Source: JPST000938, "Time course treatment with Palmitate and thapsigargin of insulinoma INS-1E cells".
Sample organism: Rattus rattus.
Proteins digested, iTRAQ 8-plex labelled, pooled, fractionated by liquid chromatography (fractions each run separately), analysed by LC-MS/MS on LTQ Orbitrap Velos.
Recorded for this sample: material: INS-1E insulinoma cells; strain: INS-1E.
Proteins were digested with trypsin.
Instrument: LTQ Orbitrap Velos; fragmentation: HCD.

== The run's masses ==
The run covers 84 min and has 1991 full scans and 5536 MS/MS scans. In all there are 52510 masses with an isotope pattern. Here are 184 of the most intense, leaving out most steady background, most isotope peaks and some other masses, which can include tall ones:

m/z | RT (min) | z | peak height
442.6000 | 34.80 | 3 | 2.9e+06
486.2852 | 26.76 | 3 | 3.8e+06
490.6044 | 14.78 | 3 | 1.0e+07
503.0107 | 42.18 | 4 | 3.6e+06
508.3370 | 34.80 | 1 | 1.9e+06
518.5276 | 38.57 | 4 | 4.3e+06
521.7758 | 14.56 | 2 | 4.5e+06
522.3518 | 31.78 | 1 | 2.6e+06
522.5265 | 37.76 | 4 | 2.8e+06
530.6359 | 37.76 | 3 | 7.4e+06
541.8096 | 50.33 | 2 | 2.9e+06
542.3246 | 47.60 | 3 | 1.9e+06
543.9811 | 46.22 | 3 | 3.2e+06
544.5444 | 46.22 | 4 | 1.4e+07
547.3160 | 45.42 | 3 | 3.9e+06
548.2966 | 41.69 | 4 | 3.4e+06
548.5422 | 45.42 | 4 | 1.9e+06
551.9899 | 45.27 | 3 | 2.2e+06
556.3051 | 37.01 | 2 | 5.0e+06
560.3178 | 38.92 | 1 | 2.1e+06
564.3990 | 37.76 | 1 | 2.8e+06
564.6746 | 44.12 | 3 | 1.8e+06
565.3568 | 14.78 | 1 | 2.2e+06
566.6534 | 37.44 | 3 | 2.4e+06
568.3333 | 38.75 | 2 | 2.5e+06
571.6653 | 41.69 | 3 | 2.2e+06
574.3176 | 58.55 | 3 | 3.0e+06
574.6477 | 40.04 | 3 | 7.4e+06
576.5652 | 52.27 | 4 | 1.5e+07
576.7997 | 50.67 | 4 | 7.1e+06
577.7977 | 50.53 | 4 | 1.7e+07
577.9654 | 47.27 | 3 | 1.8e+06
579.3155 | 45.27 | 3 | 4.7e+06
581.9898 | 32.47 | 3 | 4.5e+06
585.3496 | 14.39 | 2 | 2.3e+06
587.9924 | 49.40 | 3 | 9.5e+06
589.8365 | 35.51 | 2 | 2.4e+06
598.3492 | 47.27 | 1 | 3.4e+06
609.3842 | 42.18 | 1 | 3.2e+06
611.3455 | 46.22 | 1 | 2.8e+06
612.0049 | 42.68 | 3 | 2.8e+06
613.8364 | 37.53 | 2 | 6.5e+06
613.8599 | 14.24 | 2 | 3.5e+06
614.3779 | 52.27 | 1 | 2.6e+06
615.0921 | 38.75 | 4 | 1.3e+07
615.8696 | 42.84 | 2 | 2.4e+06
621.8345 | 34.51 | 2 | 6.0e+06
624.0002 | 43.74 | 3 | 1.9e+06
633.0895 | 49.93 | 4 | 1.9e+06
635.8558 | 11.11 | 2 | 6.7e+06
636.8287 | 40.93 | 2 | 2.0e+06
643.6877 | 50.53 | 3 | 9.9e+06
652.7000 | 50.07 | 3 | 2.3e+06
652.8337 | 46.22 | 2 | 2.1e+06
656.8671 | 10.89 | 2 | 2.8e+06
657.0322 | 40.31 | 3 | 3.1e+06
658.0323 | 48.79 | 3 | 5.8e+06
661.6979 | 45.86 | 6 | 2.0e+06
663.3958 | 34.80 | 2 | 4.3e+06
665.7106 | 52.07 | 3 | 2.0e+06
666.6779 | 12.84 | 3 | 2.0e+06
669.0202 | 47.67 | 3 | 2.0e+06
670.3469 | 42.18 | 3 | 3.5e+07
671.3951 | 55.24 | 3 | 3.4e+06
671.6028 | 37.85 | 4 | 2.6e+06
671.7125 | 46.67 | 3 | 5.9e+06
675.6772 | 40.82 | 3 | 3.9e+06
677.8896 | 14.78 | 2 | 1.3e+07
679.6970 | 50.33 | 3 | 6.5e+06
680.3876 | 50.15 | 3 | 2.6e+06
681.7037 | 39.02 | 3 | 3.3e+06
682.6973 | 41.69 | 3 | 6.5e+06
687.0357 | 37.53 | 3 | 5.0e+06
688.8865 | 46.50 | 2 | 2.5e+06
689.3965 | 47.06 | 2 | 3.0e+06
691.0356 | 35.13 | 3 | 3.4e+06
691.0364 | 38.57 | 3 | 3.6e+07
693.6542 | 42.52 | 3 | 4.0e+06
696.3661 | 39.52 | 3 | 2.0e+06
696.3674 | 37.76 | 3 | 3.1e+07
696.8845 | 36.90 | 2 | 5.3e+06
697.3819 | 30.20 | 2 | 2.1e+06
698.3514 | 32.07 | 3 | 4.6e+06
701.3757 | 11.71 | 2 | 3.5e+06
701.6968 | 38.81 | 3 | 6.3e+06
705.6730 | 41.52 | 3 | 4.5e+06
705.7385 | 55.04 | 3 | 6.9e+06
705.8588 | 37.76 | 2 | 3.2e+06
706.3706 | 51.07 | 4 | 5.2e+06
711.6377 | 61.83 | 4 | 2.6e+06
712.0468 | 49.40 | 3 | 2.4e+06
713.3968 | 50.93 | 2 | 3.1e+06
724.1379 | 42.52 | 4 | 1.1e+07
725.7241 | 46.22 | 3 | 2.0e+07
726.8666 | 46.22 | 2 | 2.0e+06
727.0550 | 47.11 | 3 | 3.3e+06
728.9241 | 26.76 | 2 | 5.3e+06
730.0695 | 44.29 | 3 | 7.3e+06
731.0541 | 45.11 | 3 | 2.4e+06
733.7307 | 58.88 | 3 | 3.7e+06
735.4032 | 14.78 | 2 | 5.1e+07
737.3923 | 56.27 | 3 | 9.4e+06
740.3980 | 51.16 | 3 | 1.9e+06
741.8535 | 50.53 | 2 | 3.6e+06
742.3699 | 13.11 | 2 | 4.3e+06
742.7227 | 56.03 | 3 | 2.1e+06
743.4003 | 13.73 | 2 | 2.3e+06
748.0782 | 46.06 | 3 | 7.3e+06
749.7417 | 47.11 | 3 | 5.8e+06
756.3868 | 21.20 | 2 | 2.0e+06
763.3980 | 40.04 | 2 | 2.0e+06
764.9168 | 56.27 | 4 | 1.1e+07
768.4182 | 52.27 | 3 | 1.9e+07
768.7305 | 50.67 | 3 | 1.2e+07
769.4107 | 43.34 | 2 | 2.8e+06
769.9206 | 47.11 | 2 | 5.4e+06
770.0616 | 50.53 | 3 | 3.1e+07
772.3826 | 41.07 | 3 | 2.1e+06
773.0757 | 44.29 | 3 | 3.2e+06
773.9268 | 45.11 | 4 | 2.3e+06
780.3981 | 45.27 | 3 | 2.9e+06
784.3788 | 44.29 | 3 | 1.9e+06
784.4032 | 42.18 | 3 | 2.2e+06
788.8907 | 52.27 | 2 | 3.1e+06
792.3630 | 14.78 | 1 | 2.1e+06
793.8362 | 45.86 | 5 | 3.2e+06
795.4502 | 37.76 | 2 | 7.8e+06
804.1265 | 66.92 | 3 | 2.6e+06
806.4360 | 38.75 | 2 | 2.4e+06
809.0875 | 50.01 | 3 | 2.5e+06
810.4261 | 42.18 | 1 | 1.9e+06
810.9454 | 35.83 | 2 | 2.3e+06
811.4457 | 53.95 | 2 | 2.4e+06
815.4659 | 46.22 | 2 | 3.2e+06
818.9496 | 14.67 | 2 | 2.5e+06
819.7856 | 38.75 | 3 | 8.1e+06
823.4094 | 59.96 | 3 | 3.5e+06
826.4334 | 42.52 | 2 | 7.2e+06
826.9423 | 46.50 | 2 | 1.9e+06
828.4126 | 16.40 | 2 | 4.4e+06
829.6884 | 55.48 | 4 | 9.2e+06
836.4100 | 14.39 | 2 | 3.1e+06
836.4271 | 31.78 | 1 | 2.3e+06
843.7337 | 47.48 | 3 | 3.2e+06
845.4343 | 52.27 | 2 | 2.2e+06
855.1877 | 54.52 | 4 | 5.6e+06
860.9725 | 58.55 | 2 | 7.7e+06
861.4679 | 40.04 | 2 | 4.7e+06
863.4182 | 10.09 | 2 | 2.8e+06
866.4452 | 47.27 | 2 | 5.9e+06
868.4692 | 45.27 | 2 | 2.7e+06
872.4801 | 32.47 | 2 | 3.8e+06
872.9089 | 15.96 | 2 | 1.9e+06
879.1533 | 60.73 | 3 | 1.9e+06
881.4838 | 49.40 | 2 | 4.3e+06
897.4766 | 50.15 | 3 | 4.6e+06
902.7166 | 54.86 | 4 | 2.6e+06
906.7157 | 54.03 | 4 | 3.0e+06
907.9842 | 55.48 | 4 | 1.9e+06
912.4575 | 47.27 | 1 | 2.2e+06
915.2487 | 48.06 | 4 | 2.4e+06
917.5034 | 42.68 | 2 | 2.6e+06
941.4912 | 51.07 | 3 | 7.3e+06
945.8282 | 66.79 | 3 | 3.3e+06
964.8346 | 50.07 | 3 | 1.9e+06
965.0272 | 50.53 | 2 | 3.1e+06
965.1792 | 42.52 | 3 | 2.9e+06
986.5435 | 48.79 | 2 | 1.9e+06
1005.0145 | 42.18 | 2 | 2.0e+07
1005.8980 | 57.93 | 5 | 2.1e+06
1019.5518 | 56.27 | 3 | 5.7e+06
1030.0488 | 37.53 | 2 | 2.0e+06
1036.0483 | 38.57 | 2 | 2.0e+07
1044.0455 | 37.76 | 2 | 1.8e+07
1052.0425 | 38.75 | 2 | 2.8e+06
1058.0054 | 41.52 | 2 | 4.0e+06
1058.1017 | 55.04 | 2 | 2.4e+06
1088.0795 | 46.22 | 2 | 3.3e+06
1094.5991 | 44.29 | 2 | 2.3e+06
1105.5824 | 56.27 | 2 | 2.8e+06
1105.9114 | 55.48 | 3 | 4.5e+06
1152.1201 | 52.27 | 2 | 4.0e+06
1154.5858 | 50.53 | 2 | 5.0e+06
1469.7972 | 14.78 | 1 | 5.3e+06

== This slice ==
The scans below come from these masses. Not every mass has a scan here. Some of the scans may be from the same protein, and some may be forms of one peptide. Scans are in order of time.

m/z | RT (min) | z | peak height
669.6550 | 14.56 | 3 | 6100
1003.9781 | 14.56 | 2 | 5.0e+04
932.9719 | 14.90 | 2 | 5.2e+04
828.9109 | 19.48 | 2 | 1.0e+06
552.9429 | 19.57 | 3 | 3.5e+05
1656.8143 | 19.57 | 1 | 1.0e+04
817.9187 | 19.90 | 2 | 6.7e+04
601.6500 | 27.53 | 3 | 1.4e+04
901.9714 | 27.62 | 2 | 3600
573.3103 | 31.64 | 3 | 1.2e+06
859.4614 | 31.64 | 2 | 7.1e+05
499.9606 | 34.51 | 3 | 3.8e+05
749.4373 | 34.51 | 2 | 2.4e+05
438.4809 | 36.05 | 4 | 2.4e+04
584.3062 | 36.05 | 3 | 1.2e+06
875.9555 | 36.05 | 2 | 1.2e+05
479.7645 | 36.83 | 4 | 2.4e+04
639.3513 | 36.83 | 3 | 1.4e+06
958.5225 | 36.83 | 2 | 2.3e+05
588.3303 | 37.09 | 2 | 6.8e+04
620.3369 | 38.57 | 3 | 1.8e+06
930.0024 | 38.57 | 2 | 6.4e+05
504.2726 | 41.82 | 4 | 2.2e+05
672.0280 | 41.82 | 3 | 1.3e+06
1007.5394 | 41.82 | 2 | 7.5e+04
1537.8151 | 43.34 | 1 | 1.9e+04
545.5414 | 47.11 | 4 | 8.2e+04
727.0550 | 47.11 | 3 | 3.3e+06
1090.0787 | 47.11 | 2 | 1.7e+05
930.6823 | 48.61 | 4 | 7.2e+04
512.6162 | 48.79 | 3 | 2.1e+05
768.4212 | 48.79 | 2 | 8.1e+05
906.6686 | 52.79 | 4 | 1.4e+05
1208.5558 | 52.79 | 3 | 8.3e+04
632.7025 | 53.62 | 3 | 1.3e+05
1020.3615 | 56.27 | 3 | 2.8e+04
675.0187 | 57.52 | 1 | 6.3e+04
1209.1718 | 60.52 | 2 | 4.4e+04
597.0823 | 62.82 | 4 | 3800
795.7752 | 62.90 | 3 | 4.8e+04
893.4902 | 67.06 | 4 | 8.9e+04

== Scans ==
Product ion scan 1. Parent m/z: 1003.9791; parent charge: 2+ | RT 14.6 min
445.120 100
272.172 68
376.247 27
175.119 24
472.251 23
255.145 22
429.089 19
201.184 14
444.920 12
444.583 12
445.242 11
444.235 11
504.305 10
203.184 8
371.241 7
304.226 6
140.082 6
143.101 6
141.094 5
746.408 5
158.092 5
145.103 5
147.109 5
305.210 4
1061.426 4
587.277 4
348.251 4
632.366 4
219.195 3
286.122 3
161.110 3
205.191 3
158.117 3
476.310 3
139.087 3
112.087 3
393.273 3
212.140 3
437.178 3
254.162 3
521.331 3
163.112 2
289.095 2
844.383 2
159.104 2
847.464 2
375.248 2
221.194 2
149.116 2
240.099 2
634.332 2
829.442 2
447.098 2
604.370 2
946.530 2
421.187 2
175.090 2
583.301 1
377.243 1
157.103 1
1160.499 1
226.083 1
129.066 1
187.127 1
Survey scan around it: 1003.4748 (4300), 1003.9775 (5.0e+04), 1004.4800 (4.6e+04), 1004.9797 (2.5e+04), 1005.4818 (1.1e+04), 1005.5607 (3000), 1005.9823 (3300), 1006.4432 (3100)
Suggested sequence: (itraq8)-AQQNTVGC(cam)GAEDAEPR 99%
Peak annotations: y1 = 175.119, y2 = 272.172, y4 = 472.251, y5 = 587.277, y8 = 844.383, y10 = 1061.426, y11 = 1160.499, b1 = 376.247, b2 = 504.305, b3 = 632.366, b4 = 746.408, b5 = 847.464, b6 = 946.530, y1-NH3 = 158.092, y2-H2O = 254.162, y2-NH3 = 255.145, b5-H2O = 829.442, a1 = 348.251, a2 = 476.310, a3 = 604.370, internal GA = 129.066, internal C(cam)GA = 289.095, immonium R-NH3 = 112.087, tag ion = 305.210

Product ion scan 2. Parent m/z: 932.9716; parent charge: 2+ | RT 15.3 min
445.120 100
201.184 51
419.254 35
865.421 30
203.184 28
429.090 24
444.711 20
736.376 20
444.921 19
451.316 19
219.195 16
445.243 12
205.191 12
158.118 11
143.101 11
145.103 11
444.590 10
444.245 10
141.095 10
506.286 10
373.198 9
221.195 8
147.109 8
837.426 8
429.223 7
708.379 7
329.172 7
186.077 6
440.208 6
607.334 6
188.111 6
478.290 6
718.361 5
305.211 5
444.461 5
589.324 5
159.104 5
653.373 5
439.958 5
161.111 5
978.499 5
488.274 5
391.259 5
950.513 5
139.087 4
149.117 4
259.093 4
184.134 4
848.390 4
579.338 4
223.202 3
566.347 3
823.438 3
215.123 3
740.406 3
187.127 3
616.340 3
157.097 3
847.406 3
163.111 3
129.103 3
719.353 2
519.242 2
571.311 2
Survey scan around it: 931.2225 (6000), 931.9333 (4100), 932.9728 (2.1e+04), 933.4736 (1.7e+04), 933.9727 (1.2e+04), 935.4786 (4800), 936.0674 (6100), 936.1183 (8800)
Suggested sequence: (itraq8)-NSTEEIM(ox)SSDK(itraq8) 99%
Peak annotations: y1 = 451.316, y2 = 566.347, y3 = 653.373, y4 = 740.406, b1 = 419.254, b2 = 506.286, b3 = 607.334, b4 = 736.376, b5 = 865.421, b6 = 978.499, y5-CH4SO = 823.438, b2-H2O = 488.274, b3-H2O = 589.324, b4-H2O = 718.361, b4-NH3 = 719.353, b5-H2O = 847.406, b5-NH3 = 848.390, a1 = 391.259, a2 = 478.290, a3 = 579.338, a4 = 708.379, a5 = 837.426, a6 = 950.513, tag ion = 305.211

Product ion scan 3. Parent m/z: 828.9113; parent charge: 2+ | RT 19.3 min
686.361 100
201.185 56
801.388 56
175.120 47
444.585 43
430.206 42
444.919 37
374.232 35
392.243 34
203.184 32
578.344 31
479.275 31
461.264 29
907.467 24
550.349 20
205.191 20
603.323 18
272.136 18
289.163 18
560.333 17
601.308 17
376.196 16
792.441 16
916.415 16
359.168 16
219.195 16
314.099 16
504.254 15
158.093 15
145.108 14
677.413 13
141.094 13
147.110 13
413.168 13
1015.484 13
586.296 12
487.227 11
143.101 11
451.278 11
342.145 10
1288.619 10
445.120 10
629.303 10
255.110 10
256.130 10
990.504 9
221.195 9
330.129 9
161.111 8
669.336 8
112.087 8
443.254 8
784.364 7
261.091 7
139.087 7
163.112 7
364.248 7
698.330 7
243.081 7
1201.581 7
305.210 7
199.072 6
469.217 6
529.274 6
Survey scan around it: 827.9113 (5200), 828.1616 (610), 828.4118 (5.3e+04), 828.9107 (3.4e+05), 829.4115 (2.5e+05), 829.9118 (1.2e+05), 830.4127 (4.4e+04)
Suggested sequence: (itraq8)-SSVVDDM(ox)VQSNR 99%
Peak annotations: y1 = 175.120, y2 = 289.163, y3 = 376.196, y4 = 504.254, y5 = 603.323, b1 = 392.243, b2 = 479.275, b3 = 578.344, b4 = 677.413, b5 = 792.441, b6 = 907.467, y1-NH3 = 158.093, y2-NH3 = 272.136, y3-NH3 = 359.168, y4-NH3 = 487.227, y5-NH3 = 586.296, y6-CH4SO = 686.361, y7-CH4SO = 801.388, y8-CH4SO = 916.415, y9-CH4SO = 1015.484, y11-CH4SO = 1201.581, b2-H2O = 461.264, b3-H2O = 560.333, b7-CH4SO = 990.504, a1 = 364.248, a2 = 451.278, a3 = 550.349, internal VDD = 330.129, immonium R-NH3 = 112.087, tag ion = 305.210

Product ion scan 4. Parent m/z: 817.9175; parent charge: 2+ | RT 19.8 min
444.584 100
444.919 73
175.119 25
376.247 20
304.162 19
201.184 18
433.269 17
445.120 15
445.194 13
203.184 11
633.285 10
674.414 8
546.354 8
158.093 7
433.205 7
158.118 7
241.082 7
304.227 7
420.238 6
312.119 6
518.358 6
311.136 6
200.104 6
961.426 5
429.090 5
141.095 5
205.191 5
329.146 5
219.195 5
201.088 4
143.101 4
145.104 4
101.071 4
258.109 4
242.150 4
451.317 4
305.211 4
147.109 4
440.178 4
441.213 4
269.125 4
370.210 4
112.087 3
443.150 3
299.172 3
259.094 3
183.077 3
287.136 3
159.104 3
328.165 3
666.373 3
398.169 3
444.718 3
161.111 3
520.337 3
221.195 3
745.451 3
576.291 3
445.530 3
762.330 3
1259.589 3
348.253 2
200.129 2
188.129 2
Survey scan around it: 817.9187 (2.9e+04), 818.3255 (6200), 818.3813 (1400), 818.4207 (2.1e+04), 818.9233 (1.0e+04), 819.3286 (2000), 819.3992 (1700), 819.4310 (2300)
Suggested sequence: (itraq8)-AGLQAQEAEEER 99%
Peak annotations: y1 = 175.119, y2 = 304.162, y3 = 433.205, y5 = 633.285, y6 = 762.330, y8 = 961.426, y11 = 1259.589, b1 = 376.247, b2 = 433.269, b3 = 546.354, b4 = 674.414, b5 = 745.451, y1-NH3 = 158.093, y2-NH3 = 287.136, a1 = 348.253, a3 = 518.358, internal GLQ = 299.172, internal AQE-H2O = 311.136, internal QAQ = 328.165, internal AQE = 329.146, internal GLQA = 370.210, immonium Q = 101.071, immonium R-NH3 = 112.087, tag ion = 305.211

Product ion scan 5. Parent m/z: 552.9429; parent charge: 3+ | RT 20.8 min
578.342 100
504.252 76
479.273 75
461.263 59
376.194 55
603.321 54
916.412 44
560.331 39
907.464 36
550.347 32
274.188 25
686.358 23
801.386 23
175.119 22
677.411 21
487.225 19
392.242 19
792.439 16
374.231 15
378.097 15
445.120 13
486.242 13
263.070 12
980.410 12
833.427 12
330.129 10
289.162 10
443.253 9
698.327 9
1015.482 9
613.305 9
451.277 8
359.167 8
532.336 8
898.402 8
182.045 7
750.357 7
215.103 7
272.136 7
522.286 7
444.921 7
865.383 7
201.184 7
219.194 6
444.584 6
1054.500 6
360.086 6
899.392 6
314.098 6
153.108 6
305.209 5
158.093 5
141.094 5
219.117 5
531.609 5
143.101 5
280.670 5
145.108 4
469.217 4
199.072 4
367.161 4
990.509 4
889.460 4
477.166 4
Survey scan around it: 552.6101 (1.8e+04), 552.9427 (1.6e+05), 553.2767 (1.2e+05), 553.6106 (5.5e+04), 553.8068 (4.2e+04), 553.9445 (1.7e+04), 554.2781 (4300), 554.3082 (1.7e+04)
Same neutral mass as scan 3, at another charge, but 2 min later. The peaks in common include that scan's b4, b5, b6, y1, y2, y3, y4 and y5.
Suggested sequence: (itraq8)-SSVVDDM(ox)VQSNR 99%
Peak annotations: y1 = 175.119, y2 = 289.162, y3 = 376.194, y4 = 504.252, y5 = 603.321, y6 = 750.357, y7 = 865.383, y8 = 980.410, b1 = 392.242, b2 = 479.273, b3 = 578.342, b4 = 677.411, b5 = 792.439, b6 = 907.464, b7 = 1054.500, y1-NH3 = 158.093, y2-NH3 = 272.136, y3-NH3 = 359.167, y4-H2O = 486.242, y4-NH3 = 487.225, y6-CH4SO = 686.358, y7-CH4SO = 801.386, y8-CH4SO = 916.412, y9-CH4SO = 1015.482, b2-H2O = 461.263, b3-H2O = 560.331, b6-H2O = 889.460, b7-CH4SO = 990.509, a2 = 451.277, a3 = 550.347, precursor-CH4SO^3 = 531.609, internal VD = 215.103, internal DM(ox) = 263.070, internal VDD = 330.129, internal DDM(ox) = 378.097, internal VDDM(ox) = 477.166, tag ion = 305.209

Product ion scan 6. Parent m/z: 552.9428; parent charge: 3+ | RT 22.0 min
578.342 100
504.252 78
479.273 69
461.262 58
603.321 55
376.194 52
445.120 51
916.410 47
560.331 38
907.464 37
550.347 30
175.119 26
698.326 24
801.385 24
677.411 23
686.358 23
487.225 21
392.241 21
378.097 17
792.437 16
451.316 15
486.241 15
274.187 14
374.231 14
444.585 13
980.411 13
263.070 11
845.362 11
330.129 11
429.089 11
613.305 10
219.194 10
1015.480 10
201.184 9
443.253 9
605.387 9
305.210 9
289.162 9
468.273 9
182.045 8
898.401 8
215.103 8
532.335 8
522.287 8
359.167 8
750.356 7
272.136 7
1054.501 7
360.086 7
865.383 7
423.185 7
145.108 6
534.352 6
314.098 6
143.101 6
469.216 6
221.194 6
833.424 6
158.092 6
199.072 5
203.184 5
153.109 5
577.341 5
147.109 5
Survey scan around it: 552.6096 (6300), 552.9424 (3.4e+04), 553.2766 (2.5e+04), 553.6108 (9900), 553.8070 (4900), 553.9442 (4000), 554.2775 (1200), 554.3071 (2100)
The same precursor as scan 5. Recurring here: scan 5's y1, y2, y3, y4, y5, y6, y7 and y8.
Suggested sequence: (itraq8)-SSVVDDM(ox)VQSNR 99%
Peak annotations: y1 = 175.119, y2 = 289.162, y3 = 376.194, y4 = 504.252, y5 = 603.321, y6 = 750.356, y7 = 865.383, y8 = 980.411, b1 = 392.241, b2 = 479.273, b3 = 578.342, b4 = 677.411, b5 = 792.437, b6 = 907.464, b7 = 1054.501, y1-NH3 = 158.092, y2-NH3 = 272.136, y3-NH3 = 359.167, y4-H2O = 486.241, y4-NH3 = 487.225, y6-CH4SO = 686.358, y7-CH4SO = 801.385, y8-CH4SO = 916.410, y9-CH4SO = 1015.480, b2-H2O = 461.262, b3-H2O = 560.331, a3 = 550.347, internal VD = 215.103, internal DM(ox) = 263.070, internal VDD = 330.129, internal DDM(ox) = 378.097, tag ion = 305.210

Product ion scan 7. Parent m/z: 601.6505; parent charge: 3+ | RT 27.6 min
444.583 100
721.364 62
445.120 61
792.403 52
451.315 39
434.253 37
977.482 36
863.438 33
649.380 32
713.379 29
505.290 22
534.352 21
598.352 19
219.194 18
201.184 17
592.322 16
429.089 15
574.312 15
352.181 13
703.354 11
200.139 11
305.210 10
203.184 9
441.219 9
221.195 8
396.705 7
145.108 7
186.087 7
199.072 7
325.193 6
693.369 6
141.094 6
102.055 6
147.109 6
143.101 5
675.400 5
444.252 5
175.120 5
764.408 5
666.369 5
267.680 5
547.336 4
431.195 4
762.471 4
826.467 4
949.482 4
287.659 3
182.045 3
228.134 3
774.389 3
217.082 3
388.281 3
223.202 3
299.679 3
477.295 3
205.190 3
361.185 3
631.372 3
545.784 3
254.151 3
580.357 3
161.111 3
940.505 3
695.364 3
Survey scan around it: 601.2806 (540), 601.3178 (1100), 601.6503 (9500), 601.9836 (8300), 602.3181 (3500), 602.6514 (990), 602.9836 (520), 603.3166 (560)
Suggested sequence: (itraq8)-EASEAANIDM(ox)K(itraq8) 99%
Peak annotations: y1 = 451.315, y2 = 598.352, y2^2 = 299.679, y3 = 713.379, y4 = 826.467, y5 = 940.505, b1 = 434.253, b2 = 505.290, b3 = 592.322, b4 = 721.364, b5 = 792.403, b6 = 863.438, b7 = 977.482, y2-CH4SO = 534.352, y2-CH4SO^2 = 267.680, y3-CH4SO = 649.380, y3-H2O = 695.364, y4-CH4SO = 762.471, b3-H2O = 574.312, b4-H2O = 703.354, b5-H2O = 774.389, a2 = 477.295, a4 = 693.369, a5 = 764.408, a7 = 949.482, internal AN = 186.087, internal SE-H2O = 199.072, internal NI-CO = 200.139, internal SE = 217.082, internal NI = 228.134, immonium E = 102.055, tag ion = 305.210

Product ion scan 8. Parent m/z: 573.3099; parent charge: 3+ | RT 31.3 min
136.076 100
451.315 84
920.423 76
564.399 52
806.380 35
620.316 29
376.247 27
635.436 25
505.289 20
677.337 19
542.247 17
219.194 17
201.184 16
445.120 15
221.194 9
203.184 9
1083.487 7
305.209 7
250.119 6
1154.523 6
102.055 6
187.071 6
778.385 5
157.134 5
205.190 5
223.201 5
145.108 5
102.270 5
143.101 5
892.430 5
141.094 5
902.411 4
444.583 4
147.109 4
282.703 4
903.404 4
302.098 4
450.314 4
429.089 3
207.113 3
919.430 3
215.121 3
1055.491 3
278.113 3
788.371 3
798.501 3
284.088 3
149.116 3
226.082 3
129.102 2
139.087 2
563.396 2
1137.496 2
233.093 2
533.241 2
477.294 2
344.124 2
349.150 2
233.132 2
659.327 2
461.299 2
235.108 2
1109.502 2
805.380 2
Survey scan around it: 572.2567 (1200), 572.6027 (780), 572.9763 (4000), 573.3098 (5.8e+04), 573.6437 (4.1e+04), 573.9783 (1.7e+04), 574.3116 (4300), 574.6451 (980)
Suggested sequence: (itraq8)-AEDGENYAIK(itraq8) 99%
Peak annotations: y1 = 451.315, y2 = 564.399, y2^2 = 282.703, y3 = 635.436, y4 = 798.501, b1 = 376.247, b2 = 505.289, b3 = 620.316, b4 = 677.337, b5 = 806.380, b6 = 920.423, b7 = 1083.487, b8 = 1154.523, b4-H2O = 659.327, b5-H2O = 788.371, b6-H2O = 902.411, b6-NH3 = 903.404, b8-NH3 = 1137.496, a2 = 477.294, a5 = 778.385, a6 = 892.430, a7 = 1055.491, internal GE = 187.071, internal YA-CO = 207.113, internal YA = 235.108, internal NY-CO = 250.119, internal NY = 278.113, internal EDG-H2O = 284.088, internal EDG = 302.098, internal NYA = 349.150, immonium E = 102.055, immonium Y = 136.076, tag ion = 305.209

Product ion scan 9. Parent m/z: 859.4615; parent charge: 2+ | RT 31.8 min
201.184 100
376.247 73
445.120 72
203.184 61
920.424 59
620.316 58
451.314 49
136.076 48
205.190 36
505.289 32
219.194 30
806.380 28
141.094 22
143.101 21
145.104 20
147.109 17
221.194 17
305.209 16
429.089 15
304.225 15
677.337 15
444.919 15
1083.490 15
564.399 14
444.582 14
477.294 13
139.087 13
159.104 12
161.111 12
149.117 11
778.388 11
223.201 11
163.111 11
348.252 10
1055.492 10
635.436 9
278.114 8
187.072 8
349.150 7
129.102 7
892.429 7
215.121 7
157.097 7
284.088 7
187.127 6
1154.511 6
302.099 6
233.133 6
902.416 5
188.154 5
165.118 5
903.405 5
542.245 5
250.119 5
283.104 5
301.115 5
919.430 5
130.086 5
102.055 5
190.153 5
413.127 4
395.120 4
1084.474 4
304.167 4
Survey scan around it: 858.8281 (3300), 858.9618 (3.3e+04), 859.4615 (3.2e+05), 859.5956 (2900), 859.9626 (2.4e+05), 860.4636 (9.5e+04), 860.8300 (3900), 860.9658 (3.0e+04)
The same neutral mass as scan 8, at another charge. Recurring here: that scan's b4, b5, b6, b7, b8, y1, y2 and y3.
Suggested sequence: (itraq8)-AEDGENYAIK(itraq8) 99%
Peak annotations: y1 = 451.314, y2 = 564.399, y3 = 635.436, b1 = 376.247, b2 = 505.289, b3 = 620.316, b4 = 677.337, b5 = 806.380, b6 = 920.424, b7 = 1083.490, b8 = 1154.511, b6-H2O = 902.416, a1 = 348.252, a2 = 477.294, a5 = 778.388, a6 = 892.429, a7 = 1055.492, internal GEN-H2O = 283.104, internal EDG-H2O = 284.088, internal GEN = 301.115, internal EDG = 302.099, internal NYA = 349.150, immonium E = 102.055, immonium Y = 136.076, tag ion = 305.209, b6-H2O iso1 = 903.405

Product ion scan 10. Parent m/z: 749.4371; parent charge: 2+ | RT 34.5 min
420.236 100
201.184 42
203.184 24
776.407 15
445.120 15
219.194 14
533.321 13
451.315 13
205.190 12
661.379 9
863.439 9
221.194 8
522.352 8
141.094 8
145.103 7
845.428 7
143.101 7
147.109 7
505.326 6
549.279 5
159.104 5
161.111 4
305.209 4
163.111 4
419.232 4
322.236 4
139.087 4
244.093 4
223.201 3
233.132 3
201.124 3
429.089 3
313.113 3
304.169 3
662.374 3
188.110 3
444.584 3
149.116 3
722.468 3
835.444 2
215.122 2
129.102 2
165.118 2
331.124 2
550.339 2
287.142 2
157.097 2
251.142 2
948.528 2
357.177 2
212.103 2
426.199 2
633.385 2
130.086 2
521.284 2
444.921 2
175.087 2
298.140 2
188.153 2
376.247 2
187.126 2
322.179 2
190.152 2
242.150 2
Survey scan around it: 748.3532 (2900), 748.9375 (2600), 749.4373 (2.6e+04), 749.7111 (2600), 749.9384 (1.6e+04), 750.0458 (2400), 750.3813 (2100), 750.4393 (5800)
Suggested sequence: (itraq8)-DIQDSIAK(itraq8) 99%
Peak annotations: y1 = 451.315, y2 = 522.352, y4 = 722.468, b1 = 420.236, b2 = 533.321, b3 = 661.379, b4 = 776.407, b5 = 863.439, y6-NH3 = 948.528, b5-H2O = 845.428, a2 = 505.326, a3 = 633.385, a5 = 835.444, internal SI = 201.124, internal IQ = 242.150, internal QD = 244.093, internal QDS-H2O = 313.113, internal QDS = 331.124, internal IQD = 357.177, tag ion = 305.209, b3 iso1 = 662.374

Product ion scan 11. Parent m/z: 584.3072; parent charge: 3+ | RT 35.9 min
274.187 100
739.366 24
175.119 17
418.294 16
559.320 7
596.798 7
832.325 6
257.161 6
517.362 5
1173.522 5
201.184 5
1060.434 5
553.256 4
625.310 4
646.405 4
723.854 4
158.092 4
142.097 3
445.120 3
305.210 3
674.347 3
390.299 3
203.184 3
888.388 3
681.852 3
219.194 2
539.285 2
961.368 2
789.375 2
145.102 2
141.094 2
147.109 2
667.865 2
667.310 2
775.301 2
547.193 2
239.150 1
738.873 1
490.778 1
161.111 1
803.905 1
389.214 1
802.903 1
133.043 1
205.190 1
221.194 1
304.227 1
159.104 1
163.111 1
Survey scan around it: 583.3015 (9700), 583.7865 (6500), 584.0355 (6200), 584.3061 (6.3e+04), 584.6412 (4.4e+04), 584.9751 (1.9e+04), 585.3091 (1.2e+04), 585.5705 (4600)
Suggested sequence: (itraq8)-IVEC(cam)RDDGIDVR 99%
Peak annotations: y1 = 175.119, y2 = 274.187, y3 = 389.214, y5 = 559.320, y6 = 674.347, y7 = 789.375, y9^2 = 553.256, y11^2 = 667.310, b1 = 418.294, b2 = 517.362, b3 = 646.405, b6^2 = 539.285, b7^2 = 596.798, b8^2 = 625.310, b9^2 = 681.852, b10^2 = 739.366, y1-NH3 = 158.092, y2-NH3 = 257.161, a1 = 390.299, internal C(cam)RDD = 547.193, immonium C(cam) = 133.043, tag ion = 305.210

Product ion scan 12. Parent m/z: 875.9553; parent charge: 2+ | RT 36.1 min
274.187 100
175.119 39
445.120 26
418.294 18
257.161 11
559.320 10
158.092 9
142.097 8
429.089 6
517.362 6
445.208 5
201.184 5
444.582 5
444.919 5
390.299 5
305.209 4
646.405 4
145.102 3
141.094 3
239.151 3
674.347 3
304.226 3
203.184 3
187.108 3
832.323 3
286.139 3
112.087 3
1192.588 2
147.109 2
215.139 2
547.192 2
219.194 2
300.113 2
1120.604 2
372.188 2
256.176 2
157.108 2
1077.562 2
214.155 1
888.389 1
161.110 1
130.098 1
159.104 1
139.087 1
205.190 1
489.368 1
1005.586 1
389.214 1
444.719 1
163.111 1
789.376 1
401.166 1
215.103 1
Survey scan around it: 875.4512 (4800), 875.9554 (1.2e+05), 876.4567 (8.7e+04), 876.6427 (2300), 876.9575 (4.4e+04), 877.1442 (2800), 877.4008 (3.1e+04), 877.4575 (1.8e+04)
The same neutral mass as scan 11, in a different charge state and at about the same time. The peaks in common include scan 11's b2, b3, y1, y2, y3, y5, y6 and y7.
Suggested sequence: (itraq8)-IVEC(cam)RDDGIDVR 99%
Peak annotations: y1 = 175.119, y2 = 274.187, y3 = 389.214, y5 = 559.320, y6 = 674.347, y7 = 789.376, b1 = 418.294, b2 = 517.362, b3 = 646.405, b6 = 1077.562, b7 = 1192.588, y1-H2O = 157.108, y1-NH3 = 158.092, y2-H2O = 256.176, y2-NH3 = 257.161, y3-NH3 = 372.188, a1 = 390.299, a2 = 489.368, internal DV-CO = 187.108, internal DV = 215.103, internal DGI = 286.139, internal DDGI = 401.166, internal C(cam)RDD = 547.192, immonium R-NH3 = 112.087, tag ion = 305.209

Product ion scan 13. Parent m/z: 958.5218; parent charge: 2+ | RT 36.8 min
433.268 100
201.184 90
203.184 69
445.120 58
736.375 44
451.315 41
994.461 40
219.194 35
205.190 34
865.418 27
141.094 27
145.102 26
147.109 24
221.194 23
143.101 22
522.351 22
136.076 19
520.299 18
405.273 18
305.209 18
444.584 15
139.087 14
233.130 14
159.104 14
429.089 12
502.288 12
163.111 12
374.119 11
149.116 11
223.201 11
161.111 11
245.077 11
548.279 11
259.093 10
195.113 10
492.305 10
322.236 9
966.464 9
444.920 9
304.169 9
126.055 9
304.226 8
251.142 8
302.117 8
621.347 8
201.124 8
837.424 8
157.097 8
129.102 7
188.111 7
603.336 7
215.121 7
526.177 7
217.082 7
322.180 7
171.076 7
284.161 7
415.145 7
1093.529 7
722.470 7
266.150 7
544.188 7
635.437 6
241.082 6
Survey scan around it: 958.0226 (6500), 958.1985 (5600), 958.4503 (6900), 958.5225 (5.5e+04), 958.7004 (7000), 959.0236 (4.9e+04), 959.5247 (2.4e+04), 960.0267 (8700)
Suggested sequence: (itraq8)-QSTDEEVTSLAK(itraq8) 99%
Peak annotations: y1 = 451.315, y2 = 522.351, y3 = 635.437, y4 = 722.470, b1 = 433.268, b2 = 520.299, b3 = 621.347, b4 = 736.375, b5 = 865.418, b6 = 994.461, b7 = 1093.529, b2-H2O = 502.288, b3-H2O = 603.336, a1 = 405.273, a2 = 492.305, a5 = 837.424, a6 = 966.464, internal DEE = 374.119, tag ion = 305.209

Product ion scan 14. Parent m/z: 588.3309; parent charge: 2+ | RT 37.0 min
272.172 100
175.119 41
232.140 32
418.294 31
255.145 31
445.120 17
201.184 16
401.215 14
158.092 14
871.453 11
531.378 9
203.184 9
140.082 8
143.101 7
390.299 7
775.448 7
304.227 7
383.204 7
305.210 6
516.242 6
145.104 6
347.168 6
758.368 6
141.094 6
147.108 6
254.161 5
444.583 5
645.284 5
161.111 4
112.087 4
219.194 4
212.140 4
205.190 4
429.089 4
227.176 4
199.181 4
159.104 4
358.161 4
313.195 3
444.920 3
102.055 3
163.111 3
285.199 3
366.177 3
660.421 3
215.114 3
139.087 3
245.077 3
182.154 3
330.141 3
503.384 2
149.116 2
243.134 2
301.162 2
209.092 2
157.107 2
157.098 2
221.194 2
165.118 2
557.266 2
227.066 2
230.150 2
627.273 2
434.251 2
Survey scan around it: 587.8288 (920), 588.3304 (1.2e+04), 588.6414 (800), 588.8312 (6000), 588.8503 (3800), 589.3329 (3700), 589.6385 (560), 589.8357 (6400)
Suggested sequence: (itraq8)-LLEDEPR 99%
Peak annotations: y1 = 175.119, y2 = 272.172, y3 = 401.215, y4 = 516.242, y5 = 645.284, y6 = 758.368, b1 = 418.294, b2 = 531.378, b3 = 660.421, b4 = 775.448, y1-H2O = 157.107, y1-NH3 = 158.092, y2-H2O = 254.161, y2-NH3 = 255.145, y3-H2O = 383.204, y5-H2O = 627.273, a1 = 390.299, a2 = 503.384, internal ED-H2O = 227.066, internal LE = 243.134, internal ED = 245.077, internal LED = 358.161, immonium E = 102.055, immonium R-NH3 = 112.087, tag ion = 305.210

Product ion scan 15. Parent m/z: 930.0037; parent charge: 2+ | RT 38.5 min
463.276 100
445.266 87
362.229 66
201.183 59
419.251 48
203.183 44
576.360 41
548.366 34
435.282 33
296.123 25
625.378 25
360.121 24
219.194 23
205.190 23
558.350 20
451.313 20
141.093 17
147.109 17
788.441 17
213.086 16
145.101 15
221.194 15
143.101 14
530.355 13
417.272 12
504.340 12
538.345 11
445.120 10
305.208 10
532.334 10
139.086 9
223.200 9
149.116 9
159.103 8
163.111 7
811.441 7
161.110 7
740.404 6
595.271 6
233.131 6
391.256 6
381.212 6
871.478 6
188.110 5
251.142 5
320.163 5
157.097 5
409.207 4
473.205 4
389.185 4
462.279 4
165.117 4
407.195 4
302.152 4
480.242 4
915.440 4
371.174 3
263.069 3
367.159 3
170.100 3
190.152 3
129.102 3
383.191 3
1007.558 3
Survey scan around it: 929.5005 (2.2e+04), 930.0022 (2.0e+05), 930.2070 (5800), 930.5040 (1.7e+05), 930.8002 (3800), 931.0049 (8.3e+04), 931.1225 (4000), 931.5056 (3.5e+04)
Suggested sequence: (itraq8)-GTIPDM(ox)IADSSK(itraq8) 99%
Peak annotations: y1 = 451.313, y2 = 538.345, y3 = 625.378, y4 = 740.404, y5 = 811.441, b1 = 362.229, b2 = 463.276, b3 = 576.360, b5 = 788.441, y7-CH4SO = 1007.558, b2-H2O = 445.266, b3-H2O = 558.350, b6-CH4SO = 871.478, a2 = 435.282, a3 = 548.366, internal PD = 213.086, internal DM(ox) = 263.069, internal PDM(ox) = 360.121, internal IPDM(ox) = 473.205, tag ion = 305.208

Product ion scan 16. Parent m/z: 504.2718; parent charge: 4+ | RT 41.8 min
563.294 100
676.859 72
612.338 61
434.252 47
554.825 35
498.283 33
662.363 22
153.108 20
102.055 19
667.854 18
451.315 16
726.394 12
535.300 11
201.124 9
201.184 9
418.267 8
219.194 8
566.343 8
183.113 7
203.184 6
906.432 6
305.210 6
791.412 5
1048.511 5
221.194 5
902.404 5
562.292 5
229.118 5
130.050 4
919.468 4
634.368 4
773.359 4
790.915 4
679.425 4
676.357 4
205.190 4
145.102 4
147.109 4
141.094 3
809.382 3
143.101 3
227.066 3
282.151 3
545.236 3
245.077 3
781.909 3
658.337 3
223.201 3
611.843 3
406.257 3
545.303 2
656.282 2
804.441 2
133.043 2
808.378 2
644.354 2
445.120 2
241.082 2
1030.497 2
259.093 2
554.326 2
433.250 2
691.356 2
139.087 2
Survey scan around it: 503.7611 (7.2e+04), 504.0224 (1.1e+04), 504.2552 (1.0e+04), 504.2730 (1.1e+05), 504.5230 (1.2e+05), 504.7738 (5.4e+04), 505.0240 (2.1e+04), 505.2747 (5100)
Suggested sequence: (itraq8)-EEVEDLC(cam)RLDK(itraq8) 99%
Peak annotations: y1 = 451.315, y2 = 566.343, y3 = 679.425, y4^2 = 418.267, y5^2 = 498.283, y6^2 = 554.825, y7^2 = 612.338, y8^2 = 676.859, y9^2 = 726.394, y10^2 = 790.915, b1 = 434.252, b2 = 563.294, b3 = 662.363, b4 = 791.412, b5 = 906.432, y8-H2O^2 = 667.854, y10-H2O^2 = 781.909, b3-H2O = 644.354, a1 = 406.257, a2 = 535.300, a3 = 634.368, internal EV-CO = 201.124, internal ED-H2O = 227.066, internal EV = 229.118, internal ED = 245.077, immonium E = 102.055, immonium C(cam) = 133.043, tag ion = 305.210

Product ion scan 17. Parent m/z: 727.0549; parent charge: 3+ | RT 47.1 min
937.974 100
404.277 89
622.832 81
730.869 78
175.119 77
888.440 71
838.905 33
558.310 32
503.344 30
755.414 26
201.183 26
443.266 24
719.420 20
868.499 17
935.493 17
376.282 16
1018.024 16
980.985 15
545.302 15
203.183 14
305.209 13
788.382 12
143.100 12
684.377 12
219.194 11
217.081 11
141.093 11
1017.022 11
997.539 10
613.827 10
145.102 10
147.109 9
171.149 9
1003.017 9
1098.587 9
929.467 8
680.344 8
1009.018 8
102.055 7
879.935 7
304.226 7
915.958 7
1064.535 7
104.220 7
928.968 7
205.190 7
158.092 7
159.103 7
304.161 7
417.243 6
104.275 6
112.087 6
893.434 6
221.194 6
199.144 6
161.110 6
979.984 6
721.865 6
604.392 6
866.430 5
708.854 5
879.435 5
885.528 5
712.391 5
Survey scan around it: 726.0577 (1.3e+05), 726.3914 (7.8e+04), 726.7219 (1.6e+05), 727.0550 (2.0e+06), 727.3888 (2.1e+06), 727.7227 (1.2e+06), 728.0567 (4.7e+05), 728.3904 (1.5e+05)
Suggested sequence: (itraq8)-VVTDTDETELARQLER 99%
Peak annotations: y1 = 175.119, y2 = 304.161, y3 = 417.243, y4 = 545.302, y7 = 885.528, y7^2 = 443.266, y9^2 = 558.310, y10^2 = 622.832, y11^2 = 680.344, y12^2 = 730.869, y13^2 = 788.382, y14^2 = 838.905, y15^2 = 888.440, b1 = 404.277, b2 = 503.344, b3 = 604.392, b4 = 719.420, b6 = 935.493, b7 = 1064.535, b15^2 = 1003.017, y1-NH3 = 158.092, y5-NH3 = 684.377, y6-NH3 = 755.414, y7-NH3 = 868.499, y8-NH3 = 997.539, y9-NH3 = 1098.587, y10-H2O^2 = 613.827, y12-H2O^2 = 721.865, y15-H2O^2 = 879.435, y15-NH3^2 = 879.935, a1 = 376.282, internal TD = 217.081, immonium E = 102.055, immonium R-NH3 = 112.087, tag ion = 305.209

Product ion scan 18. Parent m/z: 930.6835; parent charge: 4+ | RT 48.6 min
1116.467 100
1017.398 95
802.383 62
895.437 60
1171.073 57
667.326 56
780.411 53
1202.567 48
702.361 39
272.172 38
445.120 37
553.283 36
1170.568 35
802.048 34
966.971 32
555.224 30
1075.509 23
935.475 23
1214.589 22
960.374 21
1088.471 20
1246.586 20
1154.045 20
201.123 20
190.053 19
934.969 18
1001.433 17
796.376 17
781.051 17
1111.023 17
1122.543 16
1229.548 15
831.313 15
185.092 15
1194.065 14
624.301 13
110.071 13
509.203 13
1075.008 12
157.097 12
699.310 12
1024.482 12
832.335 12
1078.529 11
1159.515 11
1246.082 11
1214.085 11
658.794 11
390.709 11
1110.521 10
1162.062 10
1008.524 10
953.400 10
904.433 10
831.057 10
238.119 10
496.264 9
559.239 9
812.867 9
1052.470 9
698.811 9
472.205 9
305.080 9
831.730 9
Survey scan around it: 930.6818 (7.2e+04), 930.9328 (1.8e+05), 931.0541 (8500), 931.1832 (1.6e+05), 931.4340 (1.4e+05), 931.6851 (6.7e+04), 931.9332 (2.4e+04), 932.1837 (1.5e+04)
Suggested sequence: (ac)-M(ox)DIHFEEGVLSPSATDM(ox)RPEPPNSLDLNGSHPR 99%
Peak annotations: y2 = 272.172, y4 = 496.264, y5 = 553.283, y6 = 667.326, y7 = 780.411, y7^2 = 390.709, y8 = 895.437, y9 = 1008.524, y13^2 = 702.361, y17^2 = 966.971, y18^2 = 1024.482, y19^2 = 1075.008, y20^2 = 1110.521, y21^2 = 1154.045, y22^2 = 1202.567, y22^3 = 802.048, y23^2 = 1246.082, y23^3 = 831.057, b1 = 190.053, b2 = 305.080, b4 = 555.224, b7 = 960.374, b8 = 1017.398, b8^2 = 509.203, b9 = 1116.467, b10 = 1229.548, b11^2 = 658.794, y10-NH3 = 1078.529, y17-CH4SO^2 = 934.969, y22-CH4SO^2 = 1170.568, y22-NH3^2 = 1194.065, y23-CH4SO^2 = 1214.085, b8-CH4SO = 953.400, b9-CH4SO = 1052.470, a9 = 1088.471, internal GV = 157.097, internal SP = 185.092, internal LS = 201.123, internal PSATD = 472.205, internal PPNSLD = 624.301, immonium H = 110.071, y22^3 iso1 = 802.383, y17-CH4SO^2 iso1 = 935.475, y19^2 iso1 = 1075.509, y20^2 iso1 = 1111.023, y22-CH4SO^2 iso1 = 1171.073, y23-CH4SO^2 iso1 = 1214.589, y23^2 iso1 = 1246.586

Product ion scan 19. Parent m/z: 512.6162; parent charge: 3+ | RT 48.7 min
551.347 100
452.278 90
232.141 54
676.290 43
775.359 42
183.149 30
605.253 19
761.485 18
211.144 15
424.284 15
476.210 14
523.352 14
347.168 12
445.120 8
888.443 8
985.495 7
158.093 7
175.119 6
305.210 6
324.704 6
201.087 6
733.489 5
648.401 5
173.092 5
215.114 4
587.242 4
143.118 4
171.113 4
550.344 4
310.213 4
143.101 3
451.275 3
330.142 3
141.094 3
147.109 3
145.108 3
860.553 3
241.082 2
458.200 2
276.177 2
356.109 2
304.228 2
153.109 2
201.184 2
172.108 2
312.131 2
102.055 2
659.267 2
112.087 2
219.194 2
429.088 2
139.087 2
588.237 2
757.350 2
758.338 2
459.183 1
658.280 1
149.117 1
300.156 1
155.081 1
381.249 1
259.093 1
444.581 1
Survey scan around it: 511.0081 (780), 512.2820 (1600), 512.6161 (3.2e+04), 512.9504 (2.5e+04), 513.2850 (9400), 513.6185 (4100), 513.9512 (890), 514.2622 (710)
Suggested sequence: (itraq8)-FVPIVAEEDGR 99%
Peak annotations: y1 = 175.119, y2 = 232.141, y3 = 347.168, y4 = 476.210, y5 = 605.253, y6 = 676.290, y7 = 775.359, y8 = 888.443, y9 = 985.495, b1 = 452.278, b2 = 551.347, b3 = 648.401, b4 = 761.485, b5 = 860.553, y1-NH3 = 158.093, y2-NH3 = 215.114, y3-NH3 = 330.142, y4-H2O = 458.200, y4-NH3 = 459.183, y5-H2O = 587.242, y6-H2O = 658.280, y6-NH3 = 659.267, y7-H2O = 757.350, y7-NH3 = 758.338, a1 = 424.284, a2 = 523.352, a4 = 733.489, internal VA-CO = 143.118, internal VA = 171.113, internal AE-CO = 173.092, internal PI-CO = 183.149, internal AE = 201.087, internal PI = 211.144, internal EE-H2O = 241.082, internal EE = 259.093, internal VAE = 300.156, internal VPI = 310.213, internal PIVA = 381.249, immonium E = 102.055, immonium R-NH3 = 112.087, tag ion = 305.210, y5-H2O iso1 = 588.237

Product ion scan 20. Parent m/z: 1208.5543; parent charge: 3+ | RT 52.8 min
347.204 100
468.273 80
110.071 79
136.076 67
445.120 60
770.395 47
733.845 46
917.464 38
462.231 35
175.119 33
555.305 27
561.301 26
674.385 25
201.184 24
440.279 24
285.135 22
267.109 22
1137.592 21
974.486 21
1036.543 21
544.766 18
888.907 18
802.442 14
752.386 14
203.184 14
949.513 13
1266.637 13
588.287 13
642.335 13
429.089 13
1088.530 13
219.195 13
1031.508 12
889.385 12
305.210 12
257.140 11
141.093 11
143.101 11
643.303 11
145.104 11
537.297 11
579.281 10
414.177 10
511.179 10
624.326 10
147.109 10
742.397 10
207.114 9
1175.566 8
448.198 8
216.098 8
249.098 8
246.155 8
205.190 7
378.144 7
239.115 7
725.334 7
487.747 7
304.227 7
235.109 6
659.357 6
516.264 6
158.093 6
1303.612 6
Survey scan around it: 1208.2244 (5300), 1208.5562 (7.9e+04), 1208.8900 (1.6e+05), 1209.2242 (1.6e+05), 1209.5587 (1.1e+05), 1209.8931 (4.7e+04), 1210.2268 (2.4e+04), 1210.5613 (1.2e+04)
Suggested sequence: (itraq8)-YSSQFGGGSQYAYFHEEDETSFQLVDTAR 99%
Peak annotations: y1 = 175.119, y2 = 246.155, y3 = 347.204, y4 = 462.231, y5 = 561.301, y6 = 674.385, y7 = 802.442, y8 = 949.513, y9 = 1036.543, y10 = 1137.592, y11 = 1266.637, y15^2 = 888.907, b1 = 468.273, b2 = 555.305, b3 = 642.335, b4 = 770.395, b5 = 917.464, b6 = 974.486, b7 = 1031.508, b8 = 1088.530, b9 = 1175.566, b10 = 1303.612, y1-NH3 = 158.093, b2-H2O = 537.297, b3-H2O = 624.326, b4-H2O = 752.386, a1 = 440.279, a4 = 742.397, internal YA-CO = 207.114, internal SQ = 216.098, internal YA = 235.109, internal HE-CO = 239.115, internal HE-H2O = 249.098, internal FH-CO = 257.140, internal HE = 267.109, internal FH = 285.135, internal FHE = 414.177, internal YFH = 448.198, internal HEED = 511.179, immonium H = 110.071, immonium Y = 136.076, tag ion = 305.210

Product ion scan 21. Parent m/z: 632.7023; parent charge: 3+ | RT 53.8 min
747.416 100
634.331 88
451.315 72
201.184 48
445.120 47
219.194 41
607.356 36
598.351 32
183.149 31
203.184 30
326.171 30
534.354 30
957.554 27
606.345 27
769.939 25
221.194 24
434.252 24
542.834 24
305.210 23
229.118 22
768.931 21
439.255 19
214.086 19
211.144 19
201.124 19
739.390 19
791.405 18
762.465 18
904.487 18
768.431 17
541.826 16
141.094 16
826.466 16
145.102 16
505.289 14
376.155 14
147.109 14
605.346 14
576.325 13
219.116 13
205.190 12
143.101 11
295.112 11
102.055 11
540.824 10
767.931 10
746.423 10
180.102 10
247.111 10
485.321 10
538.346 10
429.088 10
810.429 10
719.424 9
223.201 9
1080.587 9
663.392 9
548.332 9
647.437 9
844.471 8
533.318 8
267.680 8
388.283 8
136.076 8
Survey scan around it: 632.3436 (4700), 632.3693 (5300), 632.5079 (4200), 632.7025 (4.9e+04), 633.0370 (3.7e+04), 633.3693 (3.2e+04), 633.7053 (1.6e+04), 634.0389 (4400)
Suggested sequence: (itraq8)-EAELPLIDLM(ox)K(itraq8) 99%
Peak annotations: y1 = 451.315, y2 = 598.351, y4 = 826.466, b1 = 434.252, b2 = 505.289, b3 = 634.331, b4 = 747.416, b5 = 844.471, b6 = 957.554, y2-CH4SO = 534.354, y3-CH4SO = 647.437, y4-CH4SO = 762.465, a4 = 719.424, internal DLM(ox) = 376.155, internal PLID = 439.255, immonium E = 102.055, tag ion = 305.210

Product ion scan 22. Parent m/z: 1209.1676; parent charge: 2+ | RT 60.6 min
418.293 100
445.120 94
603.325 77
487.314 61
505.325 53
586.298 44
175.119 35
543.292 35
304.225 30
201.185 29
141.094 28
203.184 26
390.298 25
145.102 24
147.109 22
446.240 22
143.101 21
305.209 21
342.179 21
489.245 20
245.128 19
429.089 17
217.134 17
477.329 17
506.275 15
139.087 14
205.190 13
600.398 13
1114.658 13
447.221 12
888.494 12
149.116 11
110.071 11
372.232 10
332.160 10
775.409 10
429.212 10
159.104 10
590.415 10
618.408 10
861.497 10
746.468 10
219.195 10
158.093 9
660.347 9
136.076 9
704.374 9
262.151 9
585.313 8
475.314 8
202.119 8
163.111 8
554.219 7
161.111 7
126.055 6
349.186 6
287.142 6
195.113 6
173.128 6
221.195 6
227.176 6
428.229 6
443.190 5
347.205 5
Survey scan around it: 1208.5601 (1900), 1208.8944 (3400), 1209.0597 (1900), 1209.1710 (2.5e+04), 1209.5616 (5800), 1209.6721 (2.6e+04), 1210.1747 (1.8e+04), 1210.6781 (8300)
Suggested sequence: (itraq8)-LSIQDNNVDLILATPPFSR 99%
Peak annotations: y1 = 175.119, y2 = 262.151, y4 = 506.275, y5 = 603.325, y6 = 704.374, y7 = 775.409, y8 = 888.494, y10 = 1114.658, b1 = 418.293, b2 = 505.325, b3 = 618.408, b4 = 746.468, b5 = 861.497, y1-NH3 = 158.093, y2-NH3 = 245.128, y4-NH3 = 489.245, y5-H2O = 585.313, y5-NH3 = 586.298, b2-H2O = 487.314, b3-H2O = 600.398, a1 = 390.298, a2 = 477.329, a3 = 590.415, internal PP = 195.113, internal LI = 227.176, internal PFS = 332.160, internal PPF = 342.179, internal PPFS = 429.212, internal DNNV = 443.190, tag ion = 305.209

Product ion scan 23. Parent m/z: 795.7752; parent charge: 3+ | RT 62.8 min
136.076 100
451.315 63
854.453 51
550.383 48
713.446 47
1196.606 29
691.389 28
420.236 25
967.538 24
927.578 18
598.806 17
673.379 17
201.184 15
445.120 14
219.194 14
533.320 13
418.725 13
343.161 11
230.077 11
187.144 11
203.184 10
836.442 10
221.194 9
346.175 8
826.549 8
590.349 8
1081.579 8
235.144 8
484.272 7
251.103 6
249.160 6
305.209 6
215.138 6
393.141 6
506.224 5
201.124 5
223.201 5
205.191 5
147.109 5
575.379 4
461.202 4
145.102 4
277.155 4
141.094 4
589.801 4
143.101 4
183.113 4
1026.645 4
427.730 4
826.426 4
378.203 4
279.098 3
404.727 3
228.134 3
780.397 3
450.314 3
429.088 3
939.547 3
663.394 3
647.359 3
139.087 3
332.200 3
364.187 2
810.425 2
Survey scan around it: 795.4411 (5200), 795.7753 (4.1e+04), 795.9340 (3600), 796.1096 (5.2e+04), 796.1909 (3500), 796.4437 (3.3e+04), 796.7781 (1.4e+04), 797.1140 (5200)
Suggested sequence: (itraq8)-DLGTYINDYVTLYVK(itraq8) 99%
Peak annotations: y1 = 451.315, y2 = 550.383, y3 = 713.446, y5 = 927.578, y6 = 1026.645, b1 = 420.236, b2 = 533.320, b3 = 590.349, b4 = 691.389, b5 = 854.453, b6 = 967.538, b7 = 1081.579, b8 = 1196.606, b4-H2O = 673.379, b5-H2O = 836.442, a4 = 663.394, a6 = 939.547, internal VT-H2O = 183.113, internal TL-CO = 187.144, internal VT = 201.124, internal TL = 215.138, internal IN = 228.134, internal ND = 230.077, internal YI-CO = 249.160, internal DY-CO = 251.103, internal YI = 277.155, internal DY = 279.098, internal IND = 343.161, internal YVT-H2O = 346.175, internal YVT = 364.187, internal TYI = 378.203, internal NDY = 393.141, internal YIND = 506.224, immonium Y = 136.076, tag ion = 305.209

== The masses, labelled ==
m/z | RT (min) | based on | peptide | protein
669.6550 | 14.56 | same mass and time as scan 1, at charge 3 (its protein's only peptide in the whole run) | (itraq8)-AQQNTVGC(cam)GAEDAEPR | Fn3k (rests on one peptide)
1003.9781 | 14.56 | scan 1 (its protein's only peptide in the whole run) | (itraq8)-AQQNTVGC(cam)GAEDAEPR | Fn3k (rests on one peptide)
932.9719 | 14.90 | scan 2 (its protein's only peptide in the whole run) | (itraq8)-NSTEEIM(ox)SSDK(itraq8) | Phf14 (rests on one peptide)
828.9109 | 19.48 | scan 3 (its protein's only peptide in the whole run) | (itraq8)-SSVVDDM(ox)VQSNR | Isyna1 (rests on one peptide)
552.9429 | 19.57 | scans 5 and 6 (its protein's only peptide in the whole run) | (itraq8)-SSVVDDM(ox)VQSNR | Isyna1 (rests on one peptide)
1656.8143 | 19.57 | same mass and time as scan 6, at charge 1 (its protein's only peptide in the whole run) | (itraq8)-SSVVDDM(ox)VQSNR | Isyna1 (rests on one peptide)
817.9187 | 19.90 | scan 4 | (itraq8)-AGLQAQEAEEER | Syne2
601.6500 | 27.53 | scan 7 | (itraq8)-EASEAANIDM(ox)K(itraq8) | Prune2
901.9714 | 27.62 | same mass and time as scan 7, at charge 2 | (itraq8)-EASEAANIDM(ox)K(itraq8) | Prune2
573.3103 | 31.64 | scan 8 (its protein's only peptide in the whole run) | (itraq8)-AEDGENYAIK(itraq8) | Tbca (rests on one peptide)
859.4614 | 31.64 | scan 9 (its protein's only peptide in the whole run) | (itraq8)-AEDGENYAIK(itraq8) | Tbca (rests on one peptide)
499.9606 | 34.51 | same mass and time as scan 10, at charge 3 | (itraq8)-DIQDSIAK(itraq8) | Syne2
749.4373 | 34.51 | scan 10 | (itraq8)-DIQDSIAK(itraq8) | Syne2
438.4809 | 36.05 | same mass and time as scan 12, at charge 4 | (itraq8)-IVEC(cam)RDDGIDVR | Hectd3
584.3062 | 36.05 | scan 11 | (itraq8)-IVEC(cam)RDDGIDVR | Hectd3
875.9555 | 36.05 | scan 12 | (itraq8)-IVEC(cam)RDDGIDVR | Hectd3
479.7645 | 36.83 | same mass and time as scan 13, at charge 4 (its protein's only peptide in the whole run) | (itraq8)-QSTDEEVTSLAK(itraq8) | Tcea1 (rests on one peptide)
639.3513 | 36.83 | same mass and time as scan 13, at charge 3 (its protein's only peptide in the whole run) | (itraq8)-QSTDEEVTSLAK(itraq8) | Tcea1 (rests on one peptide)
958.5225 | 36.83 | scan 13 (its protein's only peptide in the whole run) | (itraq8)-QSTDEEVTSLAK(itraq8) | Tcea1 (rests on one peptide)
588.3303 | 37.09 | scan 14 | (itraq8)-LLEDEPR | Arid1b
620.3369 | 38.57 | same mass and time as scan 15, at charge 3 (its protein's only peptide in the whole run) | (itraq8)-GTIPDM(ox)IADSSK(itraq8) | Nae1 (rests on one peptide)
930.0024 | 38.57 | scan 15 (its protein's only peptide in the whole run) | (itraq8)-GTIPDM(ox)IADSSK(itraq8) | Nae1 (rests on one peptide)
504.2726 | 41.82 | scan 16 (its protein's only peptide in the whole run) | (itraq8)-EEVEDLC(cam)RLDK(itraq8) | Aldh18a1 (rests on one peptide)
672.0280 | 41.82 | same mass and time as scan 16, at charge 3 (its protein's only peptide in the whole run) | (itraq8)-EEVEDLC(cam)RLDK(itraq8) | Aldh18a1 (rests on one peptide)
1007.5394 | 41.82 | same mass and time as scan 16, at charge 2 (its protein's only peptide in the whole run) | (itraq8)-EEVEDLC(cam)RLDK(itraq8) | Aldh18a1 (rests on one peptide)
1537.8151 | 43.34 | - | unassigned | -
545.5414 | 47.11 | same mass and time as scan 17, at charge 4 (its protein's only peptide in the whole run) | (itraq8)-VVTDTDETELARQLER | Eif2s1 (rests on one peptide)
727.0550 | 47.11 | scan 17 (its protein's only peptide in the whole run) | (itraq8)-VVTDTDETELARQLER | Eif2s1 (rests on one peptide)
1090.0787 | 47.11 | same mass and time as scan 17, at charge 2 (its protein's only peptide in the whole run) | (itraq8)-VVTDTDETELARQLER | Eif2s1 (rests on one peptide)
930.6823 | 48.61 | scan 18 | (ac)-M(ox)DIHFEEGVLSPSATDM(ox)RPEPPNSLDLNGSHPR | Prune2
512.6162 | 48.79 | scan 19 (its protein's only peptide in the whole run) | (itraq8)-FVPIVAEEDGR | Kcnj11 (rests on one peptide)
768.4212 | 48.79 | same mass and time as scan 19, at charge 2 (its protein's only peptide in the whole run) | (itraq8)-FVPIVAEEDGR | Kcnj11 (rests on one peptide)
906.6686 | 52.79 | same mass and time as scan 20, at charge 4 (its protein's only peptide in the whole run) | (itraq8)-YSSQFGGGSQYAYFHEEDETSFQLVDTAR | Eif3d (rests on one peptide)
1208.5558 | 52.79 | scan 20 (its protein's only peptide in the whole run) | (itraq8)-YSSQFGGGSQYAYFHEEDETSFQLVDTAR | Eif3d (rests on one peptide)
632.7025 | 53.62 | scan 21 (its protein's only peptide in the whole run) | (itraq8)-EAELPLIDLM(ox)K(itraq8) | Ep400 (rests on one peptide)
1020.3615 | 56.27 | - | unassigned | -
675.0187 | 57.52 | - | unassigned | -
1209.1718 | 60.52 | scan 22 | (itraq8)-LSIQDNNVDLILATPPFSR | Arid1b
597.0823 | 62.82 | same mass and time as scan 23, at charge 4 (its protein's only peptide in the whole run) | (itraq8)-DLGTYINDYVTLYVK(itraq8) | Manba (rests on one peptide)
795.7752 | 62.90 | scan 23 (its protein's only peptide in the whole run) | (itraq8)-DLGTYINDYVTLYVK(itraq8) | Manba (rests on one peptide)
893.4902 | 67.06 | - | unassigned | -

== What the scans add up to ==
- Scans 4 and 10: 2 peptides of Nesprin-2 (Syne2, A0A8I5ZNW6, Rattus norvegicus). These scans cover residues 1271-1278 and 3349-3360 of its 6900 residues.
- Scans 7 and 18: 2 peptides of Protein prune homolog 2 (Prune2, A0A8I5YBN8, Rattus norvegicus). These scans cover residues 1-33 and 292-302 of its 307 residues.
- Scans 14 and 22: 2 peptides of AT-rich interaction domain 1B (Arid1b, A0ABK0M6J6, Rattus norvegicus). These scans cover residues 2044-2050 and 2215-2233 of its 2375 residues.